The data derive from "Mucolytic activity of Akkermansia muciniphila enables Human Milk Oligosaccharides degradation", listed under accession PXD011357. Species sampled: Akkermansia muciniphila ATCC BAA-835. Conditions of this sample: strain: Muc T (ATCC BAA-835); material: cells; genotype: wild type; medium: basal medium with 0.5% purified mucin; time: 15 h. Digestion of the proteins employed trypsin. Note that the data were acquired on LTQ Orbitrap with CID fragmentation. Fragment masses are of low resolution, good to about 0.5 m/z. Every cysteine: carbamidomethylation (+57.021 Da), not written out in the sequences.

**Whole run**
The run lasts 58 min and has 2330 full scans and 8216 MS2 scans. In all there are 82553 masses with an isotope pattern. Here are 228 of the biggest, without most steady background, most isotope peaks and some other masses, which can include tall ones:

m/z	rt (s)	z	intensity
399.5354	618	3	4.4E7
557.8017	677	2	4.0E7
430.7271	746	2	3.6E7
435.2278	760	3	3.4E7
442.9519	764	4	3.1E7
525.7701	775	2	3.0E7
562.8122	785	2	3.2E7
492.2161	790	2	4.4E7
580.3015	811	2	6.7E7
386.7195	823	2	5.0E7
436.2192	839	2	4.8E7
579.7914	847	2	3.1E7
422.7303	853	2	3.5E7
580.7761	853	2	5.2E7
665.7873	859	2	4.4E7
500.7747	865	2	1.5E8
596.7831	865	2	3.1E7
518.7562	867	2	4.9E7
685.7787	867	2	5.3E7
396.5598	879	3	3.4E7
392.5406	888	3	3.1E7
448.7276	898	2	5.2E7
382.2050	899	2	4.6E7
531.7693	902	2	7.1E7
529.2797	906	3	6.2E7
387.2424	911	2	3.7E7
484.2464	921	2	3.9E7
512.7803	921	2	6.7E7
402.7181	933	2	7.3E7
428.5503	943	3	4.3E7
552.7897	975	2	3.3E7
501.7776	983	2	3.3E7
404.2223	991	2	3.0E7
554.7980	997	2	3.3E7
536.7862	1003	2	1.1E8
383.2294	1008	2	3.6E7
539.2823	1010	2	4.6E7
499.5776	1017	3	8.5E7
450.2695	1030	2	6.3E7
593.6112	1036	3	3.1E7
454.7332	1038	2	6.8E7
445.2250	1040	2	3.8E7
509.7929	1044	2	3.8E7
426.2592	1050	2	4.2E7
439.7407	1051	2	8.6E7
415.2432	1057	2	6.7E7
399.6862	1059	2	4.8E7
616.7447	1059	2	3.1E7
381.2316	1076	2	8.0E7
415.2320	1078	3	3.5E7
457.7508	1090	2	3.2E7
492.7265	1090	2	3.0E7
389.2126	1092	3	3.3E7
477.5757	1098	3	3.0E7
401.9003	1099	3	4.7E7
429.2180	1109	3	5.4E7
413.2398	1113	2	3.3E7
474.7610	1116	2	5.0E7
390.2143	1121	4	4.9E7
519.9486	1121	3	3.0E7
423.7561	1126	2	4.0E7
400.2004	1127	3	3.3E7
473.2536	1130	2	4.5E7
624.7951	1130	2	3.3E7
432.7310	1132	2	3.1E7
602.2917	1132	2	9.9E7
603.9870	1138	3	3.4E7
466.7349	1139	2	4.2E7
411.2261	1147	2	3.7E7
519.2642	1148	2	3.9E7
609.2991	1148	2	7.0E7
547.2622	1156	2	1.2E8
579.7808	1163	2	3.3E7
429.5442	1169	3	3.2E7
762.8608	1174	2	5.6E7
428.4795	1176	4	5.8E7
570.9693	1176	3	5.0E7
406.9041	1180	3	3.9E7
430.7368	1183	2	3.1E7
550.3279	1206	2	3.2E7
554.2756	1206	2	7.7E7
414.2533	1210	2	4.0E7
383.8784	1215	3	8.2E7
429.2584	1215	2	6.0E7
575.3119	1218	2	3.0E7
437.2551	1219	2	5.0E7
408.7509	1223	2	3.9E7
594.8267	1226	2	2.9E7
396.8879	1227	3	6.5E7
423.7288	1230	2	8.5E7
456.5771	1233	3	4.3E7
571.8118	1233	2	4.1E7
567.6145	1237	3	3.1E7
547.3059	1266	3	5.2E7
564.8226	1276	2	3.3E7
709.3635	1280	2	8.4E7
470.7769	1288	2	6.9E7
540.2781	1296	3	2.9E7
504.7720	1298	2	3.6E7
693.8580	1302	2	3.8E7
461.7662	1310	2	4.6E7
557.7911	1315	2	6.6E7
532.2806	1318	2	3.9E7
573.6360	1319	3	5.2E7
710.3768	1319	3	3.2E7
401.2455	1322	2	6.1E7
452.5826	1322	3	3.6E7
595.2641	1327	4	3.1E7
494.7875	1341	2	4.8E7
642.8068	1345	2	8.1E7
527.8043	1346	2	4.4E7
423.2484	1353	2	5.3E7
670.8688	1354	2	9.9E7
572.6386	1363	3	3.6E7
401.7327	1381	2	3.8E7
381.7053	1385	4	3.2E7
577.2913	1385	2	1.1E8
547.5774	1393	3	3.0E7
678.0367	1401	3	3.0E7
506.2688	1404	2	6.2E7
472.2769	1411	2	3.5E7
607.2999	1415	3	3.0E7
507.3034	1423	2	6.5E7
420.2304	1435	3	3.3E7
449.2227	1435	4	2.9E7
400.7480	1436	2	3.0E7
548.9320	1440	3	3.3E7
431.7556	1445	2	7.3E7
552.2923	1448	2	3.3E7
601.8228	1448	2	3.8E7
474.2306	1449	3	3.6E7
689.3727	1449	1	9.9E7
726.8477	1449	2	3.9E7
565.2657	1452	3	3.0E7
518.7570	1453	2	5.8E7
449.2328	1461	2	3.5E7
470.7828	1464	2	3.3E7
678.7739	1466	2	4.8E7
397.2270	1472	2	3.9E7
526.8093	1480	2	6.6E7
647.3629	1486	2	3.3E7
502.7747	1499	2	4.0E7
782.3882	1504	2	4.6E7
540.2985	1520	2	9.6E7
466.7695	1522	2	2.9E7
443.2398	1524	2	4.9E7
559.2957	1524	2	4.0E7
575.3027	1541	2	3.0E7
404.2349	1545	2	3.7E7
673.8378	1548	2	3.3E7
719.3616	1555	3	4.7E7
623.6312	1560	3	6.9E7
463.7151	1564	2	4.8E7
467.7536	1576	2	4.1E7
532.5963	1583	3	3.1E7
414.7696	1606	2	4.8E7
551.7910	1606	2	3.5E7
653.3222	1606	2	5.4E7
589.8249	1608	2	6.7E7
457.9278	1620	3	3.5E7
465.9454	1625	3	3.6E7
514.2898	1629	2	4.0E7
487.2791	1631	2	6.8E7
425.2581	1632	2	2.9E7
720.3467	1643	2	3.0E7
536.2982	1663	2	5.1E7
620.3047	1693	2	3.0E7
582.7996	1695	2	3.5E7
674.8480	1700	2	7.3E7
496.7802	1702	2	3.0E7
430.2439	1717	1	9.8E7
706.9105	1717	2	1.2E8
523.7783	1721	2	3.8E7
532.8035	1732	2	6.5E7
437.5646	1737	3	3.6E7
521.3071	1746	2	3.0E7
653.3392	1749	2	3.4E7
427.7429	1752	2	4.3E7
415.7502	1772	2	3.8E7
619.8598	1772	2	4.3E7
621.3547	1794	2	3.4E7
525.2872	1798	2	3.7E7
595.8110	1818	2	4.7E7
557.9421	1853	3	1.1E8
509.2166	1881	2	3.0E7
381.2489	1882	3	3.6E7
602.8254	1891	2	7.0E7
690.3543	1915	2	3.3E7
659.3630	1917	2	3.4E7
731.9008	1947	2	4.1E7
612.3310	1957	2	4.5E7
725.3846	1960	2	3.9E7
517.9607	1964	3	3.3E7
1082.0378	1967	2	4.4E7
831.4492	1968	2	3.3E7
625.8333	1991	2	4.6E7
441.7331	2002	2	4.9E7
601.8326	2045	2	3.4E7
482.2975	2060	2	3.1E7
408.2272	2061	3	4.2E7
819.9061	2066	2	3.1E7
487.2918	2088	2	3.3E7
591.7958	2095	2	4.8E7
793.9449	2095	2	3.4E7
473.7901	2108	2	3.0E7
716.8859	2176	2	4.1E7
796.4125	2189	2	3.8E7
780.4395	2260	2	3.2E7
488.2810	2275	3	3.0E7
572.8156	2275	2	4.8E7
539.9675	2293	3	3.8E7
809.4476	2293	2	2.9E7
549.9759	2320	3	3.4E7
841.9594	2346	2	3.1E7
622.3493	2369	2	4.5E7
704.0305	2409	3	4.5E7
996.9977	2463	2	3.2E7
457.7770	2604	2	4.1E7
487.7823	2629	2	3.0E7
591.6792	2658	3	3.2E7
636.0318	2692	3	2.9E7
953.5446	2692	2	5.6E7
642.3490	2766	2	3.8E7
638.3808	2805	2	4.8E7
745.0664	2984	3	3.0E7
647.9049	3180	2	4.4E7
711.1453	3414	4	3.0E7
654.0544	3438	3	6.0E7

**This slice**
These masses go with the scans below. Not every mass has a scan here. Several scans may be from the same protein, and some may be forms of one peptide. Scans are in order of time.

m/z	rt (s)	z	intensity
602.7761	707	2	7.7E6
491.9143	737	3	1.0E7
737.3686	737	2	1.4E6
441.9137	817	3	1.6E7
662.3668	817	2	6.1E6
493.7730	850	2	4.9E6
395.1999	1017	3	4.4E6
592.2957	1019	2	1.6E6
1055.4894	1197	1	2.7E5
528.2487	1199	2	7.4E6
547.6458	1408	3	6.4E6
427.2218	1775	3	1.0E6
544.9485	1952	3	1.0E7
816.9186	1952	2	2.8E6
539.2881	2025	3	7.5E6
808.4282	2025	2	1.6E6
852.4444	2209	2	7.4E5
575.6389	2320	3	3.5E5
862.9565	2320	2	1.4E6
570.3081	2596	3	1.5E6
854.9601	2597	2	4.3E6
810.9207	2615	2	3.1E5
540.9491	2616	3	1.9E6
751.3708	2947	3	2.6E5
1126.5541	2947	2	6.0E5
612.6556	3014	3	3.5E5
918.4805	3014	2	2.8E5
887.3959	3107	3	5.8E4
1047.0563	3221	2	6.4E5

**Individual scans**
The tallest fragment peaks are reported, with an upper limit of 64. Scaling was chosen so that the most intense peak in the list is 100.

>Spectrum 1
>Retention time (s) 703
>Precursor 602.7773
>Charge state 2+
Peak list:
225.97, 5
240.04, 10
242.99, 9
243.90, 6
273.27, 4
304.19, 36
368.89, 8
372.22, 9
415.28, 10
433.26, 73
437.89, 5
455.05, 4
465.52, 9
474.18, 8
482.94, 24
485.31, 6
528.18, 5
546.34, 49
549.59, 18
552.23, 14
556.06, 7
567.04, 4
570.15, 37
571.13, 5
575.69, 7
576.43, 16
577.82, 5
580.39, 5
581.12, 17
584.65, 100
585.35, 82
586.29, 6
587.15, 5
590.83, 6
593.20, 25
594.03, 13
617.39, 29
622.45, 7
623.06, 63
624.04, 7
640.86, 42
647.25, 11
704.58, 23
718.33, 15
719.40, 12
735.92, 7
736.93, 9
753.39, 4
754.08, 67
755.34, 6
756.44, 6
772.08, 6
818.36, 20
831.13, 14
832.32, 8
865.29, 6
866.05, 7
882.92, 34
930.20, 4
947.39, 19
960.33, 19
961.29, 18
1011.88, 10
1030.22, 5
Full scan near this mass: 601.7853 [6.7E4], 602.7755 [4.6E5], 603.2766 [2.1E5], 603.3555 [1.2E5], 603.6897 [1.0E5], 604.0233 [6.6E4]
Peptide call: EQENSALEER
Estimated probability: 99%
Next best: none found
Peak assignments:
ion	m/z
y2+ +ER	304.19
y3+ +E	433.26
y4+ +L	546.34
y5+ +A	617.39
y7+ +NS	818.36
y8+ +E	947.39
y3-H2O+	415.28
b2-H2O+	240.04
b7-NH3+	755.34

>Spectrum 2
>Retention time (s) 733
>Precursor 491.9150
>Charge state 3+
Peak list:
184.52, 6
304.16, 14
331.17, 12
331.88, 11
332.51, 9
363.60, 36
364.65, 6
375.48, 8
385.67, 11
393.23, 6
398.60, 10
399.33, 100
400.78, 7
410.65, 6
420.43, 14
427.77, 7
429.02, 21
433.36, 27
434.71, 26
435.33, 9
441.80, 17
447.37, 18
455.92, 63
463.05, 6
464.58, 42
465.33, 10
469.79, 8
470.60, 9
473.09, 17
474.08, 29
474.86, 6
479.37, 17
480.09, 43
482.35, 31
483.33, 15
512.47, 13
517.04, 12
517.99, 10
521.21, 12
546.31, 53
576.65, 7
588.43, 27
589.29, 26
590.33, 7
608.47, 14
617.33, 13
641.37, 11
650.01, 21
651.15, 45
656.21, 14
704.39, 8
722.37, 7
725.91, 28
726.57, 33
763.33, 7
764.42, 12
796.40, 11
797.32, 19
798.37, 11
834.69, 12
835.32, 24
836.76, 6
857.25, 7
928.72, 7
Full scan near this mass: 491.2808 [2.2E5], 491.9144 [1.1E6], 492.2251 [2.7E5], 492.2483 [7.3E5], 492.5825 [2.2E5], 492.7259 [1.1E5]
Against scan 1, this peptide measures about 269.18 Da heavier. Shared peaks include scan 1's y2+, y3+, y4+ and y5+.
Peptide call: IREQENSALEER
Estimated probability: 99%
Next best: none found
Peak assignments:
ion	m/z
y2+ +ER	304.16
y3+ +E	433.36
y4+ +L	546.31
y5+ +A	617.33
y6+ +S	704.39
b3+ +IRE	399.33
b6++ +QEN	385.67
b8+ +SA	928.72
b8++	464.58
b9++ +L	521.21
y7-H2O++	400.78
b7-H2O++	420.43
b8-H2O++	455.92
b9-H2O++	512.47

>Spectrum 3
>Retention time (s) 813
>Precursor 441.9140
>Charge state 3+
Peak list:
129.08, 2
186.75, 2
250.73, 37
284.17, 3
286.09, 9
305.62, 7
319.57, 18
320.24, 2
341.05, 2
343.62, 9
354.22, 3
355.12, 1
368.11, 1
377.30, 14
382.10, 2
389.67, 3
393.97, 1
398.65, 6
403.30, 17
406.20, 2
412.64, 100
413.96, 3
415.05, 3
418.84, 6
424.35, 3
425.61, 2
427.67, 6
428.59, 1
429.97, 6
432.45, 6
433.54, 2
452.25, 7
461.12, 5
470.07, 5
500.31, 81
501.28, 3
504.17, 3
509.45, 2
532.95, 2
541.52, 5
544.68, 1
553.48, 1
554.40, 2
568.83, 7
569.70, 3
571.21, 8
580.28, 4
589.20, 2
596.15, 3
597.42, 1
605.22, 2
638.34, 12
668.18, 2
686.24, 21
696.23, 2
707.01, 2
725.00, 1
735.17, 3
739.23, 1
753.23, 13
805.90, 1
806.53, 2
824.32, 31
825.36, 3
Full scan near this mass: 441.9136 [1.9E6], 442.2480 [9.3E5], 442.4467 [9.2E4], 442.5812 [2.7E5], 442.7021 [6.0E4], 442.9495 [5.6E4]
Peptide call: LKVEPADAPGQAK
Estimated probability: 99%
Next best: none found
Peak assignments:
ion	m/z
y4+	403.30
y5+ +P	500.31
y5++	250.73
y6+ +A	571.21
y6++	286.09
y7+ +D	686.24
y7++	343.62
y9++ +PA	427.67
b4+	470.07
b5++ +P	284.17
b6+ +A	638.34
b6++	319.57
b7+ +D	753.23
b7++	377.30
b8+ +A	824.32
b8++	412.64
b9++ +P	461.12
y5+ M+1	501.28
b8+ M+1	825.36

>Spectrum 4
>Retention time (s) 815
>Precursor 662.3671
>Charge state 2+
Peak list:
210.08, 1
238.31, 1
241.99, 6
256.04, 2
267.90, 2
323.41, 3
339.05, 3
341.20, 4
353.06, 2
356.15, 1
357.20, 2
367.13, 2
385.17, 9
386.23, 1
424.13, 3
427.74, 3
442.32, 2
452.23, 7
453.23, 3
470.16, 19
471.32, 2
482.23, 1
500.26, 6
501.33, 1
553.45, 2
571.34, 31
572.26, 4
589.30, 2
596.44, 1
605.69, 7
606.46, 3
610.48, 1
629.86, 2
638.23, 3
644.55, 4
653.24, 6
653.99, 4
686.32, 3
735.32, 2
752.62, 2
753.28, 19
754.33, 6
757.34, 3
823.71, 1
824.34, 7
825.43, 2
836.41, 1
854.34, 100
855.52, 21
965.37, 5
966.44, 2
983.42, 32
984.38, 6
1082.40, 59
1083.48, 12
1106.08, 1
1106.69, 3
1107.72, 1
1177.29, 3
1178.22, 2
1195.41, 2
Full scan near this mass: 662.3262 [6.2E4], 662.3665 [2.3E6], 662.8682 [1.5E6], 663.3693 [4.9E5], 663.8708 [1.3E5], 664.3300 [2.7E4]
Same neutral mass as scan 3, at another charge and at about the same time. Shared peaks include scan 3's b4+, b6+, b7+, b8+, y5+, y6+, y7+ and y9++.
Peptide call: LKVEPADAPGQAK
Estimated probability: 99%
Next best: none found
Peak assignments:
ion	m/z
y5+	500.26
y6+ +A	571.34
y7+ +D	686.32
y8+ +A	757.34
y9+ +P	854.34
y9++	427.74
y10+ +E	983.42
y11+ +V	1082.40
y12++ +K	605.69
b2+ +LK	241.99
b3+ +V	341.20
b4+ +E	470.16
b6+ +PA	638.23
b7+ +D	753.28
b8+ +A	824.34
b11+ +PGQ	1106.69
y4-H2O+	385.17
y10-H2O+	965.37
b4-H2O+	452.23
p-H2O++	653.24
y4-H2O+ M+1	386.23
b4+ M+1	471.32
y5+ M+1	501.33
y6+ M+1	572.26
b7+ M+1	754.33
b8+ M+1	825.43
y9+ M+1	855.52
y10+ M+1	984.38
y11+ M+1	1083.48
b11+ M+1	1107.72

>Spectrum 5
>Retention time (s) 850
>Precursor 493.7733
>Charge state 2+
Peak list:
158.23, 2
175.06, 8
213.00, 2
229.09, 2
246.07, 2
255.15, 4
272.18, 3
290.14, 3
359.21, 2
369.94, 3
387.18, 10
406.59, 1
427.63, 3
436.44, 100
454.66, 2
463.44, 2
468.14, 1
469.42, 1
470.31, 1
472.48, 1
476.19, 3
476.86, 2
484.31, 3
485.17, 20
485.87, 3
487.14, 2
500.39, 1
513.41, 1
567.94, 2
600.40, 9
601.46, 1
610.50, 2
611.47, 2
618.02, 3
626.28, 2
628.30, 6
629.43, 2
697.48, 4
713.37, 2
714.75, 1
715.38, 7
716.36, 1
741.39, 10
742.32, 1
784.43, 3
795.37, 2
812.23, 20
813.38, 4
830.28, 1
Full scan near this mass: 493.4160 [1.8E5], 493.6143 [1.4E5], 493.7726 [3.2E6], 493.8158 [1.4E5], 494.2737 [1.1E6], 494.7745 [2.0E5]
Peptide call: DRDLQIAR
Estimated probability: 99%
Next best: none found
Peak assignments:
ion	m/z
y1+ +R	175.06
y5+	600.40
y6+ +D	715.38
y7++ +R	436.44
b2+ +DR	272.18
b3+ +D	387.18
b5+ +LQ	628.30
b6+ +I	741.39
b7+ +A	812.23
y6-H2O+	697.48
b2-NH3+	255.15
a6+	713.37
a7+	784.43
y5+ M+1	601.46
b5+ M+1	629.43
y6+ M+1	716.36
b6+ M+1	742.32
b7+ M+1	813.38

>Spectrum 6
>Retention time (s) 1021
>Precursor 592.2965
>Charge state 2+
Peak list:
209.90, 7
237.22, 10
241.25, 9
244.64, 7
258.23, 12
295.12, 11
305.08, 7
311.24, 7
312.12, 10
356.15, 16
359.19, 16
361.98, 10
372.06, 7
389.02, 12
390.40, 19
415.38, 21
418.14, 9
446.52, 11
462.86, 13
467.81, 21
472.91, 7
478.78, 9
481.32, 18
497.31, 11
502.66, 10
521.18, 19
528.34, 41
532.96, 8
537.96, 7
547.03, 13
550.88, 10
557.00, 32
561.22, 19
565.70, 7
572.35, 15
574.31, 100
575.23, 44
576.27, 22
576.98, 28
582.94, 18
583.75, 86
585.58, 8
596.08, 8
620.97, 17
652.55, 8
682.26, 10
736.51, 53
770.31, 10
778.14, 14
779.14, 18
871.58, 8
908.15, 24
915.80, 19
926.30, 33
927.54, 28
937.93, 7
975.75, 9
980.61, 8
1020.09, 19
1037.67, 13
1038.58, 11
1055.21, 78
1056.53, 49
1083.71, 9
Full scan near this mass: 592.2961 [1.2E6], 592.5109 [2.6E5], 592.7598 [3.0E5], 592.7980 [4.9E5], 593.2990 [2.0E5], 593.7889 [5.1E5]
Peptide call: KEFSDELSTK
Estimated probability: 98%
Next best: none found
Peak assignments:
ion	m/z
y5+	576.98
y7+ +SD	779.14
y8+ +F	926.30
y9+ +E	1055.21
y9++	528.34
y8-H2O+ or a8+	908.15
p-H2O++	582.94

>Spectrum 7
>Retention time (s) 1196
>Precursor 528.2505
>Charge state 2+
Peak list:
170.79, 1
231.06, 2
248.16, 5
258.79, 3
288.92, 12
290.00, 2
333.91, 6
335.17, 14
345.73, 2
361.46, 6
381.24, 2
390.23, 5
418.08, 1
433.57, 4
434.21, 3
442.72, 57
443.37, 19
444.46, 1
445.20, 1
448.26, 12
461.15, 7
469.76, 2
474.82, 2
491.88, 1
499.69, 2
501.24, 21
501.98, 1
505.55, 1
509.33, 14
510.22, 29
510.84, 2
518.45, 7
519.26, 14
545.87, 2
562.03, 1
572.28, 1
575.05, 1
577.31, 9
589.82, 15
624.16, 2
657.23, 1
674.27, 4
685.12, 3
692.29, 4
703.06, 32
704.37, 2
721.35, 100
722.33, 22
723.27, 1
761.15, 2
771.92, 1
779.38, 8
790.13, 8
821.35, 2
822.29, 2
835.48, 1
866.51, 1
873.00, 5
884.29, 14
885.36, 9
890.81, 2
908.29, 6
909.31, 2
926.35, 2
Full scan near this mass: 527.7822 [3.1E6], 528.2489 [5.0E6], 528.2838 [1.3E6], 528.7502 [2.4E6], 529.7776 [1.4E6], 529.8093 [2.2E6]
Relative to scan 6, this peptide measures about 128.09 Da lighter. The peaks in common include that scan's y5+, y7+ and y8+.
Peptide call: EFSDELSTK
Estimated probability: 99%
Next best: none found
Peak assignments:
ion	m/z
y2+ +TK	248.16
y3+ +S	335.17
y4+ +L	448.26
y5+ +E	577.31
y6+ +D	692.29
y7+ +S	779.38
y7++	390.23
y8+ +F	926.35
b6+	721.35
y6-H2O+	674.27
b4-H2O+	461.15
p-H2O++	519.26
b6+ M+1	722.33

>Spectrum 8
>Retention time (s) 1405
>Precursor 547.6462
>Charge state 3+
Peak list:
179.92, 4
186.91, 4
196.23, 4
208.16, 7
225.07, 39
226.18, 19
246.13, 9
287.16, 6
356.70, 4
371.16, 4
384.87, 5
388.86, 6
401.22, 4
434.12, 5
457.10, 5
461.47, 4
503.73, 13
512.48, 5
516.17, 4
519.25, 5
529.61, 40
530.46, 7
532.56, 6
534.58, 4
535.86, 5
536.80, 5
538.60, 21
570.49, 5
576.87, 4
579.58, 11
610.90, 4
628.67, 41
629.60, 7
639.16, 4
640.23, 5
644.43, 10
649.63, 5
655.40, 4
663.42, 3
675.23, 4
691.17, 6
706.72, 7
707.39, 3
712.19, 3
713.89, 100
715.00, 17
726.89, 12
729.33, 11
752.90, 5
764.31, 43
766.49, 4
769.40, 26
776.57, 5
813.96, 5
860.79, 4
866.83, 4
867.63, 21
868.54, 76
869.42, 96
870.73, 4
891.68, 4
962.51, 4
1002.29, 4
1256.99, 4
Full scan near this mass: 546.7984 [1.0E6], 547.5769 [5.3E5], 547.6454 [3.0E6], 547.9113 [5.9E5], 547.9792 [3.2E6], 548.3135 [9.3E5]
Peptide call: ITGIVVGGPADKSGELK
Estimated probability: 50%
Next best: ITGIVVGGPADKSGEIK (confidence 50%)
Leucine and isoleucine cannot be told apart here.
Peak assignments (best match):
ion	m/z
y11++	529.61
y12++ +V	579.58
y13++ +V	628.67
y15++ +GI	713.89
y16++ +T	764.31
y3-H2O+	371.16
y6-NH3+	644.43
b11-H2O+	962.51

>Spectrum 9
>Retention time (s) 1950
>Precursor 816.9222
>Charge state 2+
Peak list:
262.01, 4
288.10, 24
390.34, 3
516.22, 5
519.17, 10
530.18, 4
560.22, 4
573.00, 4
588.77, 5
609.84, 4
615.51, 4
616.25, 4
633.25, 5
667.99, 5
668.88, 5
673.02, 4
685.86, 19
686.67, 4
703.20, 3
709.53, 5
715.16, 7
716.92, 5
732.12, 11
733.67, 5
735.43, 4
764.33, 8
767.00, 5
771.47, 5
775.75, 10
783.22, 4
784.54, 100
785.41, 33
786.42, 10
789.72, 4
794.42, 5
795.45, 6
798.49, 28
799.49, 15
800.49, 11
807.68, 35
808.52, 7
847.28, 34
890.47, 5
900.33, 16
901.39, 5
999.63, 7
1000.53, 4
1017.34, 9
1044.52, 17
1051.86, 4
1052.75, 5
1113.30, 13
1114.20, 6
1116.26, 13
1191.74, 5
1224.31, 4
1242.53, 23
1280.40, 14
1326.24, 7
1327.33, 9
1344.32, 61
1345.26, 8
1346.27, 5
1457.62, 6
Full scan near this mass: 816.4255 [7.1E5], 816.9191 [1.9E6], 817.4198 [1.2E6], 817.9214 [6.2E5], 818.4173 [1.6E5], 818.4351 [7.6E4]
Peptide call: M[Oxidation]NKENVDGLVIDLR at M+1
Estimated probability: 99%
Next best: none found
Peak assignments:
ion	m/z
y2+ +LR	288.10
y4+ +ID	516.22
y7+ +GLV	785.41
y8+ +D	900.33
y10+ +NV	1113.30
y11+ +E	1242.53
y12++ +K	685.86
b2+ +M[Oxidation]N	262.01
b4+ +KE	519.17
b5+ +N	633.25
b6+ +V	732.12
b7+ +D	847.28
b9+ +GL	1017.34
b10+ +V	1116.26
b12+ +ID	1344.32
b13+ +L	1457.62
b5-NH3+	616.25
b6-NH3+	715.16
b12-NH3+	1327.33
p-H2O++	807.68
y7+ M+1	786.42
y8+ M+1	901.39
y10+ M+1	1114.20
b12+ M+1	1345.26

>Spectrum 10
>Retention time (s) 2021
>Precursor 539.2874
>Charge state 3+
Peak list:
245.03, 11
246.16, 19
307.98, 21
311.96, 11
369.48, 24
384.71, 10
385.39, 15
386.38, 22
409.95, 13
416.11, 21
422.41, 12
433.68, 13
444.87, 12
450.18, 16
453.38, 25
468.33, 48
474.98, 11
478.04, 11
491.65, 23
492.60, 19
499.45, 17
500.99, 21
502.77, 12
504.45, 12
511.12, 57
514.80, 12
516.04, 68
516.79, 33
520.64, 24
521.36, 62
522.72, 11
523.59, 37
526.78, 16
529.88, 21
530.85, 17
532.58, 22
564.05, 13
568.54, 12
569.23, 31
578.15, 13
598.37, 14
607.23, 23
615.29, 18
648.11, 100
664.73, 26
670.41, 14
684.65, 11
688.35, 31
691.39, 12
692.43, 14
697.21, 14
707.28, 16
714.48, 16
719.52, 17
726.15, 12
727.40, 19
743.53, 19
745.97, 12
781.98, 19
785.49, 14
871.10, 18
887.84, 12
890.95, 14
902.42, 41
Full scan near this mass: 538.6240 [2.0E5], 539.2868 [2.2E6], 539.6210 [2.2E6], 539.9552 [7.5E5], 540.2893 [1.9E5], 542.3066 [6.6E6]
Peptide call: MNKENVDGLVIDLR
Estimated probability: 99%
Next best: none found
Peak assignments:
ion	m/z
y5+	615.29
y7+ +GL	785.49
b2+ +MN	246.16
b8++	444.87
y5-NH3+ or b11-H2O++	598.37

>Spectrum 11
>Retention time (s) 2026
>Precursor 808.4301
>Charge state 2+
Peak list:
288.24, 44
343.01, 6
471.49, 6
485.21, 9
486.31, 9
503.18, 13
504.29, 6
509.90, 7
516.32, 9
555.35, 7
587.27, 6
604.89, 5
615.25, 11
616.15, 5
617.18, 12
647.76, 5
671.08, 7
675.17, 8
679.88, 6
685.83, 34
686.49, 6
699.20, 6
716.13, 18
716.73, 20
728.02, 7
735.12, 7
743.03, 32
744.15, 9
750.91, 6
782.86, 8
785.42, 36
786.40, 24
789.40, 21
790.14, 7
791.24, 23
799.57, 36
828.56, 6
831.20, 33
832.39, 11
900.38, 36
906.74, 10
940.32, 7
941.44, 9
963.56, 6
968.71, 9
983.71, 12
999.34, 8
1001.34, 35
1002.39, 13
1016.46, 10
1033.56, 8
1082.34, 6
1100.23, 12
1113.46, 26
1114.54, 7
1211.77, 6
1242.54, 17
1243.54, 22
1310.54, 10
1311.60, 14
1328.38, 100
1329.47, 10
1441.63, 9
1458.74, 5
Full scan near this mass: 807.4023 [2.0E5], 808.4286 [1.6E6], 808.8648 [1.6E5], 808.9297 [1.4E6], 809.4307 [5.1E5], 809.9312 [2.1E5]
Peptide call: MNKENVDGLVIDLR
Estimated probability: 99%
Next best: none found
Peak assignments:
ion	m/z
y2+ +LR	288.24
y4+ +ID	516.32
y5+ +V	615.25
y7+ +GL	785.42
y8+ +D	900.38
y9+ +V	999.34
y10+ +N	1113.46
y11+ +E	1242.54
y12++ +K	685.83
y13++ +N	743.03
b4+	503.18
b5+ +N	617.18
b6+ +V	716.13
b7+ +D	831.20
b9+ +GL	1001.34
b12+ +VID	1328.38
b13+ +L	1441.63
b4-H2O+	485.21
b6-NH3+	699.20
b10-H2O+	1082.34
b12-H2O+	1310.54
p-H2O++	799.57
b4+ M+1	504.29
y5+ M+1	616.15
b7+ M+1	832.39
b9+ M+1	1002.39
y10+ M+1	1114.54
b12+ M+1	1329.47

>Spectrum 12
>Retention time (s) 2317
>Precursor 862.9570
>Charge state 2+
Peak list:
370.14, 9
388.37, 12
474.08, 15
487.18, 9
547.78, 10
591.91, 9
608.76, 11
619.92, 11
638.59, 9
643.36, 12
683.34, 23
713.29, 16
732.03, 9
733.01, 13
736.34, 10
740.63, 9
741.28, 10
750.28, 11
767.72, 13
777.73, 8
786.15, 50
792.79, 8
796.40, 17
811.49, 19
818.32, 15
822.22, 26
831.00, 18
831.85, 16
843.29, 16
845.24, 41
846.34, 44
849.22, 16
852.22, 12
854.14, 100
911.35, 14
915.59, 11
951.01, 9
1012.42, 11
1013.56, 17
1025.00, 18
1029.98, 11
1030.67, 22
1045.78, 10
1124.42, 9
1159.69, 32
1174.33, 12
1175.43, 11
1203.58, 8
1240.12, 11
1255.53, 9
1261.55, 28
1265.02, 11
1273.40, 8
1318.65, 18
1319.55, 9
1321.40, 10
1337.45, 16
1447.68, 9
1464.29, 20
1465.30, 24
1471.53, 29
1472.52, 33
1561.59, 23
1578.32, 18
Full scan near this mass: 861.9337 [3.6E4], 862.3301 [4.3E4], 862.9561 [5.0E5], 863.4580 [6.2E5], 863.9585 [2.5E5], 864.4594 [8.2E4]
Peptide call: LM[Oxidation]TGFFTGNGPVVQIK
Estimated probability: 99%
Next best: none found
Peak assignments:
ion	m/z
y4+	487.18
y6+ +PV	683.34
y9+ +GNG	911.35
y10+ +T	1012.42
y11+ +F	1159.69
y14+ +TGF	1464.29
b6+	713.29
b13+	1337.45
b14+ +Q	1465.30
b15-NH3+	1561.59
a7+	786.15

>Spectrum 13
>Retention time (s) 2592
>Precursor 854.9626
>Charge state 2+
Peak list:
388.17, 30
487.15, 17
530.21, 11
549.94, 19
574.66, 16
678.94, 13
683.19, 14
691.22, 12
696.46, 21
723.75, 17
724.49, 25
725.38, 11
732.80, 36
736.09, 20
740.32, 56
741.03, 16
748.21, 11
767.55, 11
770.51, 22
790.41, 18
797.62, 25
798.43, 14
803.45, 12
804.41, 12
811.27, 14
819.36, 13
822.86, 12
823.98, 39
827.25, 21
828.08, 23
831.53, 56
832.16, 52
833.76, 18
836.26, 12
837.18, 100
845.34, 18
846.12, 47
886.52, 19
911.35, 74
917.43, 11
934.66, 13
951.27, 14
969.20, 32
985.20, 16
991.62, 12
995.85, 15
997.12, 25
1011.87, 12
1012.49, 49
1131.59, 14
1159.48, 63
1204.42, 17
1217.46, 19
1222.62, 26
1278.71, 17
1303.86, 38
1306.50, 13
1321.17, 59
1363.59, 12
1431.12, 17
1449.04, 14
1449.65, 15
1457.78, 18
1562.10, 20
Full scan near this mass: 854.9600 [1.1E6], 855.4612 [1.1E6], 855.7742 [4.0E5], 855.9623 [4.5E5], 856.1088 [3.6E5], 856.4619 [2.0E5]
Relative to scan 12, the neutral mass is about 15.99 Da lighter. The peaks in common include scan 12's y4+, y6+, y9+, y10+ and y11+. Shifted by that mass: scan 12's b14+ to 1449.65.
Peptide call: LMTGFFTGNGPVVQIK
Estimated probability: 99%
Next best: none found
Peak assignments:
ion	m/z
y3+ +QIK	388.17
y4+ +V	487.15
y6+ +PV	683.19
y7+ +G	740.32
y9+ +GN	911.35
y10+ +T	1012.49
y11+ +F	1159.48
y12+ +F	1306.50
y13+ +G	1363.59
y14++ +T	732.80
b5+	549.94
b9+	969.20
b12+ +GPV	1222.62
b14+ +VQ	1449.65
b8-H2O+	837.18
b9-H2O+	951.27
b12-H2O+	1204.42
p-H2O++	846.12

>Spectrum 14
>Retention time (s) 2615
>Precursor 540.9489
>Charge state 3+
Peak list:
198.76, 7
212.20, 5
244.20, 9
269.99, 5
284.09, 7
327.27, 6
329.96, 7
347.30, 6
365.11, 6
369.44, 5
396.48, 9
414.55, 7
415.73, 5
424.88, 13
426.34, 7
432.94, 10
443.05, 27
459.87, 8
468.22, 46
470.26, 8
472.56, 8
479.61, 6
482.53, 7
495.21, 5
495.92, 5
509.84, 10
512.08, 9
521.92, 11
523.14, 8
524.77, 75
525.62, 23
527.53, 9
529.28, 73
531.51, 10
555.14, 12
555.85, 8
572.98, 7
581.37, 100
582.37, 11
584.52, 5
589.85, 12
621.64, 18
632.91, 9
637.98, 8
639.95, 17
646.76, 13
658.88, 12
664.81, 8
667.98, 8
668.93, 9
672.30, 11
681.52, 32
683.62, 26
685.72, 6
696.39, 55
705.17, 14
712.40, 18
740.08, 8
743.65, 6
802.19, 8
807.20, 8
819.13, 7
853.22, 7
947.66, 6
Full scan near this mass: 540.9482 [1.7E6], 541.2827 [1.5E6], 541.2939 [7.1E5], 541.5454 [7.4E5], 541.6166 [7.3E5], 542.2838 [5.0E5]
Peptide call: QMSLLLQNFHFSR
Estimated probability: 98%
Next best: none found
Peak assignments:
ion	m/z
y6+	807.20
y7++ +Q	468.22
y8++ +L	524.77
y9++ +L	581.37
y10++ +L	637.98
y11++ +S	681.52
y2-H2O+	244.20
b9-H2O++ or y4-NH3+	529.28

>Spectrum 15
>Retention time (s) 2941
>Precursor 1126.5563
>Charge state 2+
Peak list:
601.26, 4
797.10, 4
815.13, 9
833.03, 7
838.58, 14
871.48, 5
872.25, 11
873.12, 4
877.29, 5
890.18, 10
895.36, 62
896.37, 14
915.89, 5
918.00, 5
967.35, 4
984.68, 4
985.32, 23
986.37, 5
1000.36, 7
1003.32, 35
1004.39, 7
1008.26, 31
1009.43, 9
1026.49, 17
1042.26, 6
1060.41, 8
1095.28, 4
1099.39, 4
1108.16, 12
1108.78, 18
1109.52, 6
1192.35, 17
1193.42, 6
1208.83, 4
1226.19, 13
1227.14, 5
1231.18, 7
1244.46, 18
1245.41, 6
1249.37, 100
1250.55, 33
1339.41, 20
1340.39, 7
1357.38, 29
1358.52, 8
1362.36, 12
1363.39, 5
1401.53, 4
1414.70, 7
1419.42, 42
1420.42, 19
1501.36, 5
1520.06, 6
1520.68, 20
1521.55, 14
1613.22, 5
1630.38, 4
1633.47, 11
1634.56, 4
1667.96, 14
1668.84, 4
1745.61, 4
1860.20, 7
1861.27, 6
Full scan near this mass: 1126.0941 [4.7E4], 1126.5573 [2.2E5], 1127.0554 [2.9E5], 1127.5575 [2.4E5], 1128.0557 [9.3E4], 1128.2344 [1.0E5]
Peptide call: ISMGTELTGIGALLGSEDDGSTK
Estimated probability: 99%
Next best: none found
Peak assignments:
ion	m/z
y9+	895.36
y10+ +L	1008.26
y12+ +AL	1192.35
y13+ +G	1249.37
y14+ +I	1362.36
y15+ +G	1419.42
y16+ +T	1520.68
y17+ +L	1633.47
y21++	1026.49
b8+	833.03
b9+ +G	890.18
b10+ +I	1003.32
b11+ +G	1060.41
b13+ +AL	1244.46
b14+ +L	1357.38
b15+ +G	1414.70
y9-H2O+	877.29
y15-H2O+	1401.53
b6-H2O+	601.26
b8-H2O+	815.13
b9-H2O+	872.25
b10-H2O+	985.32
b11-H2O+	1042.26
b14-H2O+	1339.41
b9-H2O+ M+1	873.12
y9+ M+1	896.37
b10-H2O+ M+1	986.37
b10+ M+1	1004.39
y10+ M+1	1009.43
y12+ M+1	1193.42
b13+ M+1	1245.41
y13+ M+1	1250.55
b14-H2O+ M+1	1340.39
b14+ M+1	1358.52
y14+ M+1	1363.39
y15+ M+1	1420.42
y16+ M+1	1521.55
y17+ M+1	1634.56

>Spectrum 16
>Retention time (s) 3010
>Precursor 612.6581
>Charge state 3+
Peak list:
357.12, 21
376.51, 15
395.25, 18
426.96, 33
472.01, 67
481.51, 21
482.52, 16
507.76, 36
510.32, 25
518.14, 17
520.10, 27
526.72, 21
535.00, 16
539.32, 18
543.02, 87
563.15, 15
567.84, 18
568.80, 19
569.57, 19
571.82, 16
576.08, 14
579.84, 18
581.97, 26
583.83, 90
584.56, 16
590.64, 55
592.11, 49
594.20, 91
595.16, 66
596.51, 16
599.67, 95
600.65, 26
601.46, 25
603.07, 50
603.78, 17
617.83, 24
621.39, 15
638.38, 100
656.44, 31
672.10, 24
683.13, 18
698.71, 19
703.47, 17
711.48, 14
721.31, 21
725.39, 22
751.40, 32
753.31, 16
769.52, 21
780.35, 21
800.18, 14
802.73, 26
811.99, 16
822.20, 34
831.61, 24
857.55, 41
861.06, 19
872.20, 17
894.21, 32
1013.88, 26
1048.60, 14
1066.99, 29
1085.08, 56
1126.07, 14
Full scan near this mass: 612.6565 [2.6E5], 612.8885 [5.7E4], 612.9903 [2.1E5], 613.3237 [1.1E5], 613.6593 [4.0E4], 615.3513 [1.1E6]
Peptide call: LSASASEILAAALQDYGR
Estimated probability: 90%
Next best: none found
Peak assignments:
ion	m/z
y3+ +YGR	395.25
y4+ +D	510.32
y5+ +Q	638.38
y6+ +L	751.40
y10++	539.32
b11++	507.76
b13++ +AL	599.67
b17++	831.61

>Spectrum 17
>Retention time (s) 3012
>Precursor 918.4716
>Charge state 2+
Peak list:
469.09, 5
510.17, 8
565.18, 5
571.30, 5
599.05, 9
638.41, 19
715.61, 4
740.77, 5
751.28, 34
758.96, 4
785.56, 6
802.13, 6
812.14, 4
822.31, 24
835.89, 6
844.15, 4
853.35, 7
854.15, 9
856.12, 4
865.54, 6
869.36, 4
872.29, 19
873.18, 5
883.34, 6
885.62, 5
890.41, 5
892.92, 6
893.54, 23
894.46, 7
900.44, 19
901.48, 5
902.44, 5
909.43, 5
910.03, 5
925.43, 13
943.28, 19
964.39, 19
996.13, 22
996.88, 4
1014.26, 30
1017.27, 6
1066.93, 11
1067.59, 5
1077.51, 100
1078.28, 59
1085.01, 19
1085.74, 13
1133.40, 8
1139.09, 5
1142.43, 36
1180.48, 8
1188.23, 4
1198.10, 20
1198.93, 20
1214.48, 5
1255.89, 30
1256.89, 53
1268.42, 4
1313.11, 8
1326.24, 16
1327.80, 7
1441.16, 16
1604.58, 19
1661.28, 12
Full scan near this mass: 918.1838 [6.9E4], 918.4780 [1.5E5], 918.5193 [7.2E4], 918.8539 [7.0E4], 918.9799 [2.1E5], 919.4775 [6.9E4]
Same neutral mass as scan 16, at another charge and at about the same time. The peaks in common include that scan's y4+, y5+ and y6+.
Peptide call: LSASASEILAAALQDYGR
Estimated probability: 90%
Next best: none found
Peak assignments:
ion	m/z
y4+	510.17
y5+ +Q	638.41
y6+ +L	751.28
y7+ +A	822.31
y8+ +A	893.54
y9+ +A	964.39
y10+ +L	1077.51
b9+	872.29
b10+ +A	943.28
b11+ +A	1014.26
b12+ +A	1085.74
b16+	1604.58
b10-H2O+	925.43
b12-H2O+	1067.59
b13-H2O+	1180.48
p-H2O++	909.43
b9+ M+1	873.18
y8+ M+1	894.46

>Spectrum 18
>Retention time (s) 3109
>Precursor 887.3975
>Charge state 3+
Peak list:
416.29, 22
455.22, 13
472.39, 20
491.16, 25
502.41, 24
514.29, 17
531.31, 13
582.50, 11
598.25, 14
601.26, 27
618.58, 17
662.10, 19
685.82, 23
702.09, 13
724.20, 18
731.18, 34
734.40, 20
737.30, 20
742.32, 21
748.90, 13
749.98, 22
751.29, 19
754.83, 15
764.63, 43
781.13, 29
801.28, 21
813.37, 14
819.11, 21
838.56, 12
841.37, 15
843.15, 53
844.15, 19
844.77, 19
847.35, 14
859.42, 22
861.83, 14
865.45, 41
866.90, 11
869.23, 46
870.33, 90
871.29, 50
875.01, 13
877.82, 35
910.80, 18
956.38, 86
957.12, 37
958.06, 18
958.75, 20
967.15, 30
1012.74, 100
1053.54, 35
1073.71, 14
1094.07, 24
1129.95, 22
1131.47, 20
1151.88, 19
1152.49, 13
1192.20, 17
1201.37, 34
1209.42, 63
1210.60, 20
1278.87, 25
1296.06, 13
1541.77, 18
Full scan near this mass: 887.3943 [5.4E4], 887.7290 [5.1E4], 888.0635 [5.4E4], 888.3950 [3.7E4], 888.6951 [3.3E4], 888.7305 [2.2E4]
Peptide call: ELDDYLMSGQMMDAAQAMHALYR
Estimated probability: 90%
Next best: none found
Peak assignments:
ion	m/z
y10+	1131.47
y13++ +MMD	754.83
y14++ +Q	819.11
y15++ +G	847.35
y17++ +MS	956.38
y18++ +L	1012.74
y20++ +DY	1151.88
y21++ +D	1209.42
b10+	1152.49
b4-H2O+	455.22

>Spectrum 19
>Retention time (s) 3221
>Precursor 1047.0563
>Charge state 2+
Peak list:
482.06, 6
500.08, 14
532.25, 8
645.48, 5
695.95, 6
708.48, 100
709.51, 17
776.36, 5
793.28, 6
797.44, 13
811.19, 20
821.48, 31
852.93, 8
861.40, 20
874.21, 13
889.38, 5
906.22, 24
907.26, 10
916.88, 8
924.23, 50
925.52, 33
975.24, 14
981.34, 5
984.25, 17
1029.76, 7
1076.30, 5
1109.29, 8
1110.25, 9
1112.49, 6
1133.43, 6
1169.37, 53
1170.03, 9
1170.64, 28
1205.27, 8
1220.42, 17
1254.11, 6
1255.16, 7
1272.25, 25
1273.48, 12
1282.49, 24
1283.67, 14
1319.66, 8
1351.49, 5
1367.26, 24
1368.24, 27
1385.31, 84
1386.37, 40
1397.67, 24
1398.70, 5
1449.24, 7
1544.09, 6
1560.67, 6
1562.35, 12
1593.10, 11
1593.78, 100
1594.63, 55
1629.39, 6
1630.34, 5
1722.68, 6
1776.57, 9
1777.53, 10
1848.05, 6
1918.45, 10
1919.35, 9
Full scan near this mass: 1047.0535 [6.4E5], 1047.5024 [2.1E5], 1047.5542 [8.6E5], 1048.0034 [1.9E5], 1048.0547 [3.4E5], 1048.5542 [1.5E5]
Peptide call: GSVQQPVDIGQYLPFFAAR
Estimated probability: 90%
Next best: none found
Peak assignments:
ion	m/z
y6+	708.48
y7+ +L	821.48
y8+ +Y	984.25
y9+ +Q	1112.49
y10+ +G	1169.37
y11+ +I	1282.49
y12+ +D	1397.67
y14+ +PV	1593.78
y14++	797.44
y15++ +Q	861.40
y16++ +Q	925.52
y17++ +V	975.24
b5+	500.08
b7+ +PV	695.95
b8+ +D	811.19
b9+ +I	924.23
b10+ +G	981.34
b11+ +Q	1109.29
b12+ +Y	1272.25
b13+ +L	1385.31
b16+ +PFF	1776.57
b5-H2O+	482.06
b8-H2O+	793.28
b9-H2O+	906.22
y6+ M+1	709.51
y11+ M+1	1283.67
b13+ M+1	1386.37
y12+ M+1	1398.70
y14+ M+1	1594.63
b16+ M+1	1777.53

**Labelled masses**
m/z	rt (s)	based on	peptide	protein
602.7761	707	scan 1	EQENSALEER	Carboxyl-terminal protease (B2UM07)
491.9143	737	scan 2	IREQENSALEER	Carboxyl-terminal protease (B2UM07)
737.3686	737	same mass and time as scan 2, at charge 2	IREQENSALEER	Carboxyl-terminal protease (B2UM07)
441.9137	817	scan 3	LKVEPADAPGQAK	Carboxyl-terminal protease (B2UM07)
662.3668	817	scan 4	LKVEPADAPGQAK	Carboxyl-terminal protease (B2UM07)
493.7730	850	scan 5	DRDLQIAR	Carboxyl-terminal protease (B2UM07)
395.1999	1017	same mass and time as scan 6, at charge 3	KEFSDELSTK	Carboxyl-terminal protease (B2UM07)
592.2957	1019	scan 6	KEFSDELSTK	Carboxyl-terminal protease (B2UM07)
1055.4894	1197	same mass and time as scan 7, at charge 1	EFSDELSTK	Carboxyl-terminal protease (B2UM07)
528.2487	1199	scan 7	EFSDELSTK	Carboxyl-terminal protease (B2UM07)
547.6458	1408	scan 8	ITGIVVGGPADKSGELK (I or L uncertain)	Carboxyl-terminal protease (B2UM07)
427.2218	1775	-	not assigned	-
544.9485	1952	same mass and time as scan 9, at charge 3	M[Oxidation]NKENVDGLVIDLR at M+1	Carboxyl-terminal protease (B2UM07)
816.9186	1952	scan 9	M[Oxidation]NKENVDGLVIDLR at M+1	Carboxyl-terminal protease (B2UM07)
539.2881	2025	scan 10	MNKENVDGLVIDLR	Carboxyl-terminal protease (B2UM07)
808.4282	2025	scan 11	MNKENVDGLVIDLR	Carboxyl-terminal protease (B2UM07)
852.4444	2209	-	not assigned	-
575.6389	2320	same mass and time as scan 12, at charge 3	LM[Oxidation]TGFFTGNGPVVQIK	Carboxyl-terminal protease (B2UM07)
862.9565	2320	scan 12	LM[Oxidation]TGFFTGNGPVVQIK	Carboxyl-terminal protease (B2UM07)
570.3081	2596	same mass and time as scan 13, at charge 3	LMTGFFTGNGPVVQIK	Carboxyl-terminal protease (B2UM07)
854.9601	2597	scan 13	LMTGFFTGNGPVVQIK	Carboxyl-terminal protease (B2UM07)
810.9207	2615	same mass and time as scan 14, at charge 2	QMSLLLQNFHFSR	Carboxyl-terminal protease (B2UM07)
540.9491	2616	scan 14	QMSLLLQNFHFSR	Carboxyl-terminal protease (B2UM07)
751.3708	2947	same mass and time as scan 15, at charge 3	ISMGTELTGIGALLGSEDDGSTK	Carboxyl-terminal protease (B2UM07)
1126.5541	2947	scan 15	ISMGTELTGIGALLGSEDDGSTK	Carboxyl-terminal protease (B2UM07)
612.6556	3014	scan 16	LSASASEILAAALQDYGR	Carboxyl-terminal protease (B2UM07)
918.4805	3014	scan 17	LSASASEILAAALQDYGR	Carboxyl-terminal protease (B2UM07)
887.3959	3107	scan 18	ELDDYLMSGQMMDAAQAMHALYR	Carboxyl-terminal protease (B2UM07)
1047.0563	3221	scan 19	GSVQQPVDIGQYLPFFAAR	Carboxyl-terminal protease (B2UM07)

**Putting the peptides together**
- Scans 1, 2, 3, 4, 5, 6, 7, 8, 9, 10, 11, 12, 13, 14, 15, 16, 17, 18 and 19: 14 peptides of Carboxyl-terminal protease (Amuc_1631, B2UM07). These scans cover residues 47-69, 100-122, 259-298, 339-351, 414-427, 439-454, 483-500, 513-531, 616-623 and 644-655 of its 748 residues.